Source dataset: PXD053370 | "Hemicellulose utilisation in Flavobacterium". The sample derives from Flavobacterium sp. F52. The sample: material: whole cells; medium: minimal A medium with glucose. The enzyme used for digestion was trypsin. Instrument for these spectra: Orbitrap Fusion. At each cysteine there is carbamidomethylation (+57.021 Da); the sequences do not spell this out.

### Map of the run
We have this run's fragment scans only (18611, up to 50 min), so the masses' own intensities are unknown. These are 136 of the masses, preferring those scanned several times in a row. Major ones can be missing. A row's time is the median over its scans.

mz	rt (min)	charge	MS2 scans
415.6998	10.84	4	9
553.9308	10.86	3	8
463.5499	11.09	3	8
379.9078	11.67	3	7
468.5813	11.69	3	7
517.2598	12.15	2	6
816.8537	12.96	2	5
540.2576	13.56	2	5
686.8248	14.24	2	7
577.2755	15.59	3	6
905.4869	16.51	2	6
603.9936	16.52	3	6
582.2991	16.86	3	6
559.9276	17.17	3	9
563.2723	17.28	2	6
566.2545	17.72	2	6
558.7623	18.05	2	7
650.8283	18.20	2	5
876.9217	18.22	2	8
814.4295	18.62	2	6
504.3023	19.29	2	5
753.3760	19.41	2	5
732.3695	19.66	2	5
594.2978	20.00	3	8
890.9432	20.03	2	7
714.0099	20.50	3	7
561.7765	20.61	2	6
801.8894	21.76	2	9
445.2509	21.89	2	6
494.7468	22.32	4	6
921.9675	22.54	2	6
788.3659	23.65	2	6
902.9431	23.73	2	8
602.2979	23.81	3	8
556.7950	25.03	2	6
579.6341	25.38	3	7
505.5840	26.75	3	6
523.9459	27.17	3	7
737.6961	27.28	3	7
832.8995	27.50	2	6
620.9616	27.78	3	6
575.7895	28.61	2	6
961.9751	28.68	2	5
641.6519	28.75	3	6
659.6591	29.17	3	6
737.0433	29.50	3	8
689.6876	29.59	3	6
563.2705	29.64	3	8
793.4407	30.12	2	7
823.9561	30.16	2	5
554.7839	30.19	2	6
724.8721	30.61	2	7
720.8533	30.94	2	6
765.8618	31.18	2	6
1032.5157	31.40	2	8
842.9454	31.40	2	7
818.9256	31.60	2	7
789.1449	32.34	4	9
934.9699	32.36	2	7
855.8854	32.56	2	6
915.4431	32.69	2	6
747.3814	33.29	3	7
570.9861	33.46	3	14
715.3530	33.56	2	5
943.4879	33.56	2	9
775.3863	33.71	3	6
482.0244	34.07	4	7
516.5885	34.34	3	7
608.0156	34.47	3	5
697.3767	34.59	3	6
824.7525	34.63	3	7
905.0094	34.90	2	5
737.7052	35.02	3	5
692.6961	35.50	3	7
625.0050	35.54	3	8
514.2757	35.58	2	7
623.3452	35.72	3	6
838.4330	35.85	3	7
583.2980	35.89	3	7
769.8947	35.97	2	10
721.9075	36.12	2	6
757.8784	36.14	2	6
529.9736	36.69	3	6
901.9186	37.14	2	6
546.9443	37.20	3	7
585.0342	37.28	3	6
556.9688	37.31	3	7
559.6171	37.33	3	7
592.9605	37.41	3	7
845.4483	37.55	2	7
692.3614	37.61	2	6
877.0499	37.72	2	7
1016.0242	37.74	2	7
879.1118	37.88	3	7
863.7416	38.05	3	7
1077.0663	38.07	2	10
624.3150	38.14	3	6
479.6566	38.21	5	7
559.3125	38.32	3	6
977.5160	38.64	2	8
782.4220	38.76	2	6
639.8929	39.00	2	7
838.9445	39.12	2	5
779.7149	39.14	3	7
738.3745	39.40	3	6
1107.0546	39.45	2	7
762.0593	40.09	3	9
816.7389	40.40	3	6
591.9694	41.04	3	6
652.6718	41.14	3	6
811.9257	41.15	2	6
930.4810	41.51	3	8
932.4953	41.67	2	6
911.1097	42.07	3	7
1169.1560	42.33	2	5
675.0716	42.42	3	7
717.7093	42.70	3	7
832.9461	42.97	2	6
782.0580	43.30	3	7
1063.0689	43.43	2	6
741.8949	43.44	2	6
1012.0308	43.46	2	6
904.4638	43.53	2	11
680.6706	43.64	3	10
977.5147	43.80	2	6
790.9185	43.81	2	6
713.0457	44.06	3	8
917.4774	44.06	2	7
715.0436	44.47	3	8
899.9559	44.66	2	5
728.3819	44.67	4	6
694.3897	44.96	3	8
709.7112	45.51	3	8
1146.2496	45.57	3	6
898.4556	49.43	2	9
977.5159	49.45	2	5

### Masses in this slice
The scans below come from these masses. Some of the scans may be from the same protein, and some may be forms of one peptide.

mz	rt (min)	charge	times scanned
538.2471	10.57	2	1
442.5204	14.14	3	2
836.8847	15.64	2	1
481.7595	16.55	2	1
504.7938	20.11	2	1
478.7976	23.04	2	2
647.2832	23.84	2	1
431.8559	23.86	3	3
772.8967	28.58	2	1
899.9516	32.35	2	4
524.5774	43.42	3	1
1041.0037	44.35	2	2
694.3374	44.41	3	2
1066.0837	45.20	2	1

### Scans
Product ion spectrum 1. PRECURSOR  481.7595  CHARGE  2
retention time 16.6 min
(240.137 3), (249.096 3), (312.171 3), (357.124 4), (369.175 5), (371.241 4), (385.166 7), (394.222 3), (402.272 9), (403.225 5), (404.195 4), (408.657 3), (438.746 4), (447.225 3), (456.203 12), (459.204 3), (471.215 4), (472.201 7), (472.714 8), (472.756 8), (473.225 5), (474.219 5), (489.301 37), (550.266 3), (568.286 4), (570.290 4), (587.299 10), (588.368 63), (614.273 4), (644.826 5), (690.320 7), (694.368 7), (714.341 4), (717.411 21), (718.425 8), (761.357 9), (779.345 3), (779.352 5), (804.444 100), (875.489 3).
Candidates:
1. SASEVSALAK, very strong, 99%
Fragment assignments: 402.27 -> y4 | 489.30 -> y5 | 588.37 -> y6 | 717.41 -> y7 | 804.44 -> y8 | 875.49 -> y9 | 474.22 -> b5 | 456.20 -> b5-H2O | 614.27 -> b7-H2O | 472.76 -> parent-H2O^2

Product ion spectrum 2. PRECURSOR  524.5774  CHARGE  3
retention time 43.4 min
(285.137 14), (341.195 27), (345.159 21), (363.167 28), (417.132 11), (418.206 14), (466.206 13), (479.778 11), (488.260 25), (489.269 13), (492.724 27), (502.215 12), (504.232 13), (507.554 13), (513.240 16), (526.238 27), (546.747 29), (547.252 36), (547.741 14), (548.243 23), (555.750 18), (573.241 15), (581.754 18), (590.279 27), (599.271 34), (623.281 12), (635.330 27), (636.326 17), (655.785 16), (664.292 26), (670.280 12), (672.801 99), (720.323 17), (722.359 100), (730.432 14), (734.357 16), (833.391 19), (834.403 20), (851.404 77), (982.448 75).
Candidates:
1. NIFSQMESFFHGK, strong, 90%
Fragment assignments: 341.20 -> y3 | 488.26 -> y4 | 635.33 -> y5 | 722.36 -> y6 | 851.40 -> y7 | 982.45 -> y8 | 555.75 -> y9^2 | 599.27 -> y10^2 | 672.80 -> y11^2 | 833.39 -> y7-H2O | 546.75 -> y9-H2O^2 | 547.25 -> y9-NH3^2 | 664.29 -> y11-NH3^2 | 285.14 -> int. FH | 363.17 -> int. FSQ

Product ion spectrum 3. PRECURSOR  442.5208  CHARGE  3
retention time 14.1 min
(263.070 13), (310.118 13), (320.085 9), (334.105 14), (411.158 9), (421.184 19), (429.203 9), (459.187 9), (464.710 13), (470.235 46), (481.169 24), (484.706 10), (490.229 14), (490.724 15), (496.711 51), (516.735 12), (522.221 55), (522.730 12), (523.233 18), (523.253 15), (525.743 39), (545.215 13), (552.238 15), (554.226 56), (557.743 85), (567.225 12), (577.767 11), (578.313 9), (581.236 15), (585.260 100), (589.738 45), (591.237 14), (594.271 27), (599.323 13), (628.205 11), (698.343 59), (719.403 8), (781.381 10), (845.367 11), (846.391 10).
Candidates:
1. FADM[Oxidation]M[Oxidation]IDGHEK, very strong, 99%
Fragment assignments: 470.24 -> y4 | 585.26 -> y5 | 698.34 -> y6 | 845.37 -> y7 | 496.71 -> y8^2 | 554.23 -> y9^2 | 589.74 -> y10^2 | 481.17 -> b4 | 628.21 -> b5 | 781.38 -> y7-CH4SO | 464.71 -> y8-CH4SO^2 | 522.22 -> y9-CH4SO^2 | 545.22 -> y9-H2O^2 | 557.74 -> y10-CH4SO^2 | 581.24 -> y10-NH3^2 | 421.18 -> parent-CH4SO^3 | 263.07 -> int. DM[Oxidation] | 334.11 -> int. ADM[Oxidation]

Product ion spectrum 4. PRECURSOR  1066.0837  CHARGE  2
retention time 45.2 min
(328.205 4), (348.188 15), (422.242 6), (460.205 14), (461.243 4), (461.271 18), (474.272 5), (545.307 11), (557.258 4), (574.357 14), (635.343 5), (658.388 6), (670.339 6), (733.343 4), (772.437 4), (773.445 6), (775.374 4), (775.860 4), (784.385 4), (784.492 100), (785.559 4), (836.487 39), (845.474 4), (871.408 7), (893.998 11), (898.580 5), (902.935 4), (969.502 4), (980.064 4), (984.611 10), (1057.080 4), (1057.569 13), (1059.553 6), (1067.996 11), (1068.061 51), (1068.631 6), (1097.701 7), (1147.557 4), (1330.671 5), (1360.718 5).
Candidates:
1. SSGLDPLNSYLSIPILINSK, strong, 85%
2. SSGLDPLNSYLSLPILINSK, very weak, 15%
These differ only by I and L, which have the same mass.
Fragment assignments for the leading candidate: 348.19 -> y3 | 461.27 -> y4 | 574.36 -> y5 | 784.49 -> y7 | 984.61 -> y9 | 1097.70 -> y10 | 836.49 -> y15^2 | 894.00 -> y16^2 | 460.21 -> b5 | 557.26 -> b6 | 670.34 -> b7 | 784.39 -> b8 | 871.41 -> b9 | 1147.56 -> b11 | 1330.67 -> b13-NH3 | 1057.08 -> parent-H2O^2 | 1057.57 -> parent-NH3^2

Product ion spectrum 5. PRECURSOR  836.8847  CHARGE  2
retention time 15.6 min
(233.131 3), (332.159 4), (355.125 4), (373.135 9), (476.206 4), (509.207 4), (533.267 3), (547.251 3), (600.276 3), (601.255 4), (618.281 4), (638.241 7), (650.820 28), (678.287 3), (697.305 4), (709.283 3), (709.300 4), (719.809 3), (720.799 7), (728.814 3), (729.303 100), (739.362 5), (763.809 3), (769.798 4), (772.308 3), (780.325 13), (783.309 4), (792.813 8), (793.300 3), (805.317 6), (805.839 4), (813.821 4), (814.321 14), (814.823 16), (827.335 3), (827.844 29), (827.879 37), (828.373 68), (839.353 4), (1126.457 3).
Candidates:
1. QEDPKEVAEDANEAK, weak, 60%
2. none of these, weak, 40%
Fragment assignments: 650.82 -> y12^2 | 373.14 -> b3 | 355.13 -> b3-H2O | 719.81 -> b13-NH3^2 | 827.88 -> parent-H2O^2 | 828.37 -> parent-NH3^2
Apparently also in the isolation window: NTPYAAQM[Oxidation]AAEDCSK, charge 2, m/z 836.85; its peaks: 547.25 -> b5 | 638.24 -> y5 | 709.28 -> y6 | 780.33 -> y7 | 1126.46 -> y10

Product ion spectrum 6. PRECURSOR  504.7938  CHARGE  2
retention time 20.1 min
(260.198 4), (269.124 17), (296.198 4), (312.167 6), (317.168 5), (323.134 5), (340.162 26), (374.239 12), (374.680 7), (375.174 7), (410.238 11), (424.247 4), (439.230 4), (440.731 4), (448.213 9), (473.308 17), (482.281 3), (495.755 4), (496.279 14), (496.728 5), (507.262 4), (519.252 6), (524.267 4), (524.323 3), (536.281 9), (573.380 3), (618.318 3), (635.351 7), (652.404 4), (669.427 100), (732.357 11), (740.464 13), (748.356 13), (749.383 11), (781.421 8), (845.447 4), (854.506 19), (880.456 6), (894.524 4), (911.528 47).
Candidates:
1. PGNAPVVNIK, very strong, 99%
Fragment assignments: 260.20 -> y2 | 374.24 -> y3 | 473.31 -> y4 | 669.43 -> y6 | 740.46 -> y7 | 854.51 -> y8 | 911.53 -> y9 | 269.12 -> b3 | 340.16 -> b4 | 536.28 -> b6 | 635.35 -> b7 | 749.38 -> b8 | 652.40 -> y6-NH3 | 323.13 -> b4-NH3 | 519.25 -> b6-NH3 | 618.32 -> b7-NH3 | 732.36 -> b8-NH3 | 845.45 -> b9-NH3 | 312.17 -> a4 | 496.28 -> parent-NH3^2 | 296.20 -> int. PVV | 410.24 -> int. PVVN

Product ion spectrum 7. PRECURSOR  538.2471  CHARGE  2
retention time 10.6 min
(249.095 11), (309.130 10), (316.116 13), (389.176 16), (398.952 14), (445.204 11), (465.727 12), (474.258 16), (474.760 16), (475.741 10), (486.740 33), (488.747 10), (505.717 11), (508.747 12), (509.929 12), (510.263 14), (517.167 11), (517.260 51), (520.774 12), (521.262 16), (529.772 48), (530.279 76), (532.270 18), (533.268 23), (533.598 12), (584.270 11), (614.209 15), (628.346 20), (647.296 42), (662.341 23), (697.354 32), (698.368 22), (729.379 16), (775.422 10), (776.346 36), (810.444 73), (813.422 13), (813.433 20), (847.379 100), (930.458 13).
Candidates:
1. EVAEDANEAK, strong, 90%
Fragment assignments: 532.27 -> y5 | 647.30 -> y6 | 776.35 -> y7 | 847.38 -> y8 | 316.12 -> int. AED

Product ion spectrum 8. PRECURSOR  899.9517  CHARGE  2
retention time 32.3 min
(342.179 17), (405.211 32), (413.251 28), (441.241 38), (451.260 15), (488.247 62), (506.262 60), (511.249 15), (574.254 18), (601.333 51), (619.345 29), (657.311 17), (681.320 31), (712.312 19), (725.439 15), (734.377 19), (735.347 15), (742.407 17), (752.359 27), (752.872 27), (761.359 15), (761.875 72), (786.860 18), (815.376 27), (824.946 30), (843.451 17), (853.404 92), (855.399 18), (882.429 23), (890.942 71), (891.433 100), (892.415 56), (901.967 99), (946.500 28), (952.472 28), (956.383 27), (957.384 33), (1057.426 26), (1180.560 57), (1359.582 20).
Candidates:
1. YIQTINNVTADDIYR, very strong, 99%
Fragment assignments: 681.32 -> y5 | 752.36 -> y6 | 853.40 -> y7 | 952.47 -> y8 | 1180.56 -> y10 | 761.88 -> y13^2 | 405.21 -> b3 | 506.26 -> b4 | 619.35 -> b5 | 946.50 -> b8 | 752.87 -> y13-H2O^2 | 488.25 -> b4-H2O | 601.33 -> b5-H2O | 890.94 -> parent-H2O^2 | 891.43 -> parent-NH3^2 | 342.18 -> int. INN

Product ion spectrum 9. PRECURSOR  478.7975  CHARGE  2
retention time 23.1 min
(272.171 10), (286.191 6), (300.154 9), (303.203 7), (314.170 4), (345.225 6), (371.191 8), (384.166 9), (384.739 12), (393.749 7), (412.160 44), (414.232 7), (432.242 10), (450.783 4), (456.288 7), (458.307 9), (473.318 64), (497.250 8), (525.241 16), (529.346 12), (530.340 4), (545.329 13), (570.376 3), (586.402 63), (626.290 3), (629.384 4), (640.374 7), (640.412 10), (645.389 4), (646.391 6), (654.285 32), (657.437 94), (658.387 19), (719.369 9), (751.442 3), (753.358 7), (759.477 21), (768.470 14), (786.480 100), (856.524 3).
Candidates:
1. GLEALGLRK, very strong, 99%
Fragment assignments: 473.32 -> y4 | 586.40 -> y5 | 657.44 -> y6 | 786.48 -> y7 | 300.15 -> b3 | 371.19 -> b4 | 456.29 -> y4-NH3 | 640.41 -> y6-NH3 | 768.47 -> y7-H2O | 384.74 -> y7-H2O^2 | 314.17 -> int. LEA

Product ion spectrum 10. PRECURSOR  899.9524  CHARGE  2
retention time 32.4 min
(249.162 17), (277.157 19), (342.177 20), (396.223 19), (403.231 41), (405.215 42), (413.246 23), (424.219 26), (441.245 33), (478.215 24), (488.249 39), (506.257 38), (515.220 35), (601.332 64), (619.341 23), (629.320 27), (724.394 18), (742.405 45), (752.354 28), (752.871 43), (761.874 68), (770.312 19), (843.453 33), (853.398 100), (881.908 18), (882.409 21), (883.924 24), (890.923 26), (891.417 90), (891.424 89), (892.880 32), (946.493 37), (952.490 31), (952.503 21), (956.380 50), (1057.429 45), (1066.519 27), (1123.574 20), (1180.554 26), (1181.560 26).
The same precursor as scan 8 and at about the same time. Shared peaks include that scan's b3, b4, b5, b8, y6, y7, y10 and y13^2.
Candidates:
1. YIQTINNVTADDIYR, very strong, 99%
Fragment assignments: 752.35 -> y6 | 853.40 -> y7 | 1066.52 -> y9 | 1180.55 -> y10 | 761.87 -> y13^2 | 277.16 -> b2 | 405.22 -> b3 | 506.26 -> b4 | 619.34 -> b5 | 946.49 -> b8 | 752.87 -> y13-H2O^2 | 488.25 -> b4-H2O | 601.33 -> b5-H2O | 249.16 -> a2 | 891.42 -> parent-NH3^2 | 342.18 -> int. INN | 441.25 -> int. INNV | 1181.56 -> y10 iso1
Apparently also in the isolation window: NQSNAYGNYTTAILDR, charge 2, m/z 900.93; its peaks: 403.23 -> y3 | 515.22 -> b5 | 952.50 -> y8 | 1123.57 -> y10

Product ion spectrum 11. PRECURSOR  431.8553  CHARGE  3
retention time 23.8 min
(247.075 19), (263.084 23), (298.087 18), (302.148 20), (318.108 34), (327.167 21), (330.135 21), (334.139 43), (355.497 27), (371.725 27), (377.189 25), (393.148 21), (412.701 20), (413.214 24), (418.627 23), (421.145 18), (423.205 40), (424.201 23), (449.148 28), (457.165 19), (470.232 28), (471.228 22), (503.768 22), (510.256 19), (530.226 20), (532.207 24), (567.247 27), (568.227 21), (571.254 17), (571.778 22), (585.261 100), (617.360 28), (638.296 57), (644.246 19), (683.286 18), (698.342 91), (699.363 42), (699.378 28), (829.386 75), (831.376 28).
Relative to scan 3, this peptide measures about 32.00 Da lighter. The peaks in common include scan 3's y4, y5 and y6.
Candidates:
1. FADMMIDGHEK, very strong, 99%
Fragment assignments: 413.21 -> y3 | 470.23 -> y4 | 585.26 -> y5 | 698.34 -> y6 | 829.39 -> y7 | 334.14 -> b3 | 567.25 -> y5-H2O | 318.11 -> int. ADM | 449.15 -> int. ADMM

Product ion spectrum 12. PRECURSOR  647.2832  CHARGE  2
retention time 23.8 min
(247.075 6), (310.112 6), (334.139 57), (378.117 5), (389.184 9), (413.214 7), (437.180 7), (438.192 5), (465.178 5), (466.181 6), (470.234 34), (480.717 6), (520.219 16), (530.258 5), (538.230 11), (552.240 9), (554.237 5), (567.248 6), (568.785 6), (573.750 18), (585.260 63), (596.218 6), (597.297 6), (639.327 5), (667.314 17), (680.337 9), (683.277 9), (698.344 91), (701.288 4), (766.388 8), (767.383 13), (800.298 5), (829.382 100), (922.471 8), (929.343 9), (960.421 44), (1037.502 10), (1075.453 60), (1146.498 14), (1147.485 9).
The same neutral mass as scan 11, in a different charge state and at about the same time. Recurring here: that scan's b3, y3, y4, y5, y6 and y7.
Candidates:
1. FADMMIDGHEK, very strong, 99%
Fragment assignments: 413.21 -> y3 | 470.23 -> y4 | 585.26 -> y5 | 698.34 -> y6 | 829.38 -> y7 | 960.42 -> y8 | 480.72 -> y8^2 | 1075.45 -> y9 | 538.23 -> y9^2 | 1146.50 -> y10 | 573.75 -> y10^2 | 334.14 -> b3 | 465.18 -> b4 | 596.22 -> b5 | 567.25 -> y5-H2O | 680.34 -> y6-H2O | 247.08 -> int. DM | 310.11 -> int. DGH | 378.12 -> int. DMM

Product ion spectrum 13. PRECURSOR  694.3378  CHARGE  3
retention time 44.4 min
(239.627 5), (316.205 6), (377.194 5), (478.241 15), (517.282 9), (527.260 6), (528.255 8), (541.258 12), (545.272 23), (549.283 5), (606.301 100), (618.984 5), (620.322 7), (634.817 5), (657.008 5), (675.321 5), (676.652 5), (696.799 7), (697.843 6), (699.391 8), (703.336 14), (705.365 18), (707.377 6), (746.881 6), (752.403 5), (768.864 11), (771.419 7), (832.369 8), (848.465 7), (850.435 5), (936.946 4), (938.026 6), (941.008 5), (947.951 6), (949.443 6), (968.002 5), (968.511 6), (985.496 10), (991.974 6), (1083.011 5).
Candidates:
1. VGSGPFPTELFDEVGATMAR, strong, 90%
Fragment assignments: 377.19 -> y3 | 478.24 -> y4 | 239.63 -> y4^2 | 549.28 -> y5 | 606.30 -> y6 | 705.37 -> y7 | 949.44 -> y9 | 768.86 -> y14^2 | 545.27 -> b6 | 985.50 -> b10 | 527.26 -> b6-H2O

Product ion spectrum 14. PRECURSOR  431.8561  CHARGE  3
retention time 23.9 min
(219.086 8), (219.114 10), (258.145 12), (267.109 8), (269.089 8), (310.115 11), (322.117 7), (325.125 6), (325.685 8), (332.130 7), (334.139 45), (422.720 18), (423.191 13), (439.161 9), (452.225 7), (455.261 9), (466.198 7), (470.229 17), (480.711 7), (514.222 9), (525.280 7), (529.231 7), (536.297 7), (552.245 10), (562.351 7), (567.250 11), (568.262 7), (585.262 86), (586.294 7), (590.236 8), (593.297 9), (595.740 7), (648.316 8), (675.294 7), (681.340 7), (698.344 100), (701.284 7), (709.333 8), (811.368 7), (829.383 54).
The same precursor as scan 11 and at about the same time. The peaks in common include that scan's b3, y4, y5, y6 and y7.
Candidates:
1. FADMMIDGHEK, very strong, 99%
Fragment assignments: 470.23 -> y4 | 585.26 -> y5 | 698.34 -> y6 | 829.38 -> y7 | 480.71 -> y8^2 | 219.11 -> b2 | 334.14 -> b3 | 258.15 -> y2-H2O | 452.23 -> y4-H2O | 567.25 -> y5-H2O | 811.37 -> y7-H2O | 529.23 -> y9-H2O^2 | 267.11 -> int. HE | 310.12 -> int. DGH

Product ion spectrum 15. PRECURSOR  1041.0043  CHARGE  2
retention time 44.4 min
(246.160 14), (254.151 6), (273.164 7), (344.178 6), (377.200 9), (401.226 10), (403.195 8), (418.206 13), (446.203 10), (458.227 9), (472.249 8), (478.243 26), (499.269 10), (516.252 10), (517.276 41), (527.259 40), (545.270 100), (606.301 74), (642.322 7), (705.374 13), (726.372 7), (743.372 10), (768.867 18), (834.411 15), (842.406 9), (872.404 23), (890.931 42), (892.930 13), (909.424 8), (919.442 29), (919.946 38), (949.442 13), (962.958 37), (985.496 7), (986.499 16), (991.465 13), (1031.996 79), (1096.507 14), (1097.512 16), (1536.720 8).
Same neutral mass as scan 13, at another charge and at about the same time. Shared peaks include scan 13's b6, b10, y3, y4, y6, y7, y9 and y14^2.
Candidates:
1. VGSGPFPTELFDEVGATMAR, very strong, 99%
Fragment assignments: 377.20 -> y3 | 478.24 -> y4 | 606.30 -> y6 | 705.37 -> y7 | 834.41 -> y8 | 949.44 -> y9 | 1096.51 -> y10 | 1536.72 -> y14 | 768.87 -> y14^2 | 842.41 -> y15^2 | 890.93 -> y16^2 | 919.44 -> y17^2 | 962.96 -> y18^2 | 991.47 -> y19^2 | 545.27 -> b6 | 642.32 -> b7 | 743.37 -> b8 | 872.40 -> b9 | 985.50 -> b10 | 527.26 -> b6-H2O | 517.28 -> a6 | 1032.00 -> parent-H2O^2 | 344.18 -> int. TEL | 919.95 -> y17^2 iso1 | 1097.51 -> y10 iso1

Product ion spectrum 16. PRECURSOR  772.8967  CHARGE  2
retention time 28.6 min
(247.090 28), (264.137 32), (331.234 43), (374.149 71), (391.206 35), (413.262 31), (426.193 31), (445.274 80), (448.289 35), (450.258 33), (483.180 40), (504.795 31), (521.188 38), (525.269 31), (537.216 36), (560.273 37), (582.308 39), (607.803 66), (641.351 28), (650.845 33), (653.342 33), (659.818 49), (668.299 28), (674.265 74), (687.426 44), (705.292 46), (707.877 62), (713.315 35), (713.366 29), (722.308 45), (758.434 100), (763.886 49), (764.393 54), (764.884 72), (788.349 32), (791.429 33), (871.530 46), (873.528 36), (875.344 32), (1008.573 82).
Candidates:
1. M[Oxidation]SHYHLAEINIAK via the M+2 peak, very weak, 30%
2. none of these, moderate, 70%
Fragment assignments: 331.23 -> y3 | 445.27 -> y4 | 758.43 -> y7 | 871.53 -> y8 | 1008.57 -> y9 | 504.80 -> y9^2

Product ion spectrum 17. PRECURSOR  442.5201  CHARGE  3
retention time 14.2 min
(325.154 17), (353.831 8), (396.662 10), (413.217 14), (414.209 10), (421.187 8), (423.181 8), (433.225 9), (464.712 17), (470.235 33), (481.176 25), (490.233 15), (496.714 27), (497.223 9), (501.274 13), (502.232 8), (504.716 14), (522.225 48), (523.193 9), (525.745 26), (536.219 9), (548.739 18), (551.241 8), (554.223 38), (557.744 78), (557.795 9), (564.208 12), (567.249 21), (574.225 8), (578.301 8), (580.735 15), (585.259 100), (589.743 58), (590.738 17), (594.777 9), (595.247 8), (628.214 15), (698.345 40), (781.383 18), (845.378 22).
The same precursor as scan 3 and at about the same time. Shared peaks include that scan's b5, y4, y5, y6, y7, y8^2, y9^2 and y10^2.
Candidates:
1. FADM[Oxidation]M[Oxidation]IDGHEK, very strong, 99%
Fragment assignments: 413.22 -> y3 | 470.24 -> y4 | 585.26 -> y5 | 698.35 -> y6 | 845.38 -> y7 | 496.71 -> y8^2 | 554.22 -> y9^2 | 589.74 -> y10^2 | 481.18 -> b4 | 628.21 -> b5 | 567.25 -> y5-H2O | 781.38 -> y7-CH4SO | 464.71 -> y8-CH4SO^2 | 522.23 -> y9-CH4SO^2 | 557.74 -> y10-CH4SO^2 | 580.74 -> y10-H2O^2 | 564.21 -> b5-CH4SO | 421.19 -> parent-CH4SO^3

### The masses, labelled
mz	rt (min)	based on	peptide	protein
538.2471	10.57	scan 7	EVAEDANEAK	Putative outer membrane protein (A0A444W004)
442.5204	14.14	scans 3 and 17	FADM[Oxidation]M[Oxidation]IDGHEK	Putative outer membrane protein (A0A444W004)
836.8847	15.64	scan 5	QEDPKEVAEDANEAK (uncertain)	Putative outer membrane protein (A0A444W004), if the peptide is right
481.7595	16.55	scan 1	SASEVSALAK	Putative outer membrane protein (A0A444W004)
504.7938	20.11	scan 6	PGNAPVVNIK	Peptidase M16 inactive domain protein (A0AAC9GH84)
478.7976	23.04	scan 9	GLEALGLRK	rpmD
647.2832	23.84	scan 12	FADMMIDGHEK	Putative outer membrane protein (A0A444W004)
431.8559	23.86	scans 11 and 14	FADMMIDGHEK	Putative outer membrane protein (A0A444W004)
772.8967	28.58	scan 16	M[Oxidation]SHYHLAEINIAK via the M+2 peak (only a guess)	-
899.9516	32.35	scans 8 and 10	YIQTINNVTADDIYR	Peptidase M16 inactive domain protein (A0AAC9GH84)
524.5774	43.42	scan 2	NIFSQMESFFHGK	GHMP kinase N-terminal domain-containing protein (A0AAC9D0A5)
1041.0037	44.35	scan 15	VGSGPFPTELFDEVGATMAR	-
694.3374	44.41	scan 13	VGSGPFPTELFDEVGATMAR	-
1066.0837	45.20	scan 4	SSGLDPLNSYLSIPILINSK	GHMP kinase N-terminal domain-containing protein (A0AAC9D0A5)

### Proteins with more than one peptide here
- Scans 1, 3, 7, 11, 12, 14 and 17: 3 peptides of Putative outer membrane protein (NU08_1952, A0A444W004, Flavobacterium anhuiense). These scans cover residues 35-44, 98-107 and 140-150 of its 195 residues. Scan 5 may belong here too.
- Scans 2 and 4: 2 peptides of GHMP kinase N-terminal domain-containing protein (BB050_01229, A0AAC9D0A5, Flavobacterium anhuiense). These scans cover residues 133-165 of its 312 residues.
- Scans 6, 8 and 10: 2 peptides of Peptidase M16 inactive domain protein (BB050_01075, A0AAC9GH84, Flavobacterium anhuiense). These scans cover residues 27-36 and 408-422 of its 682 residues.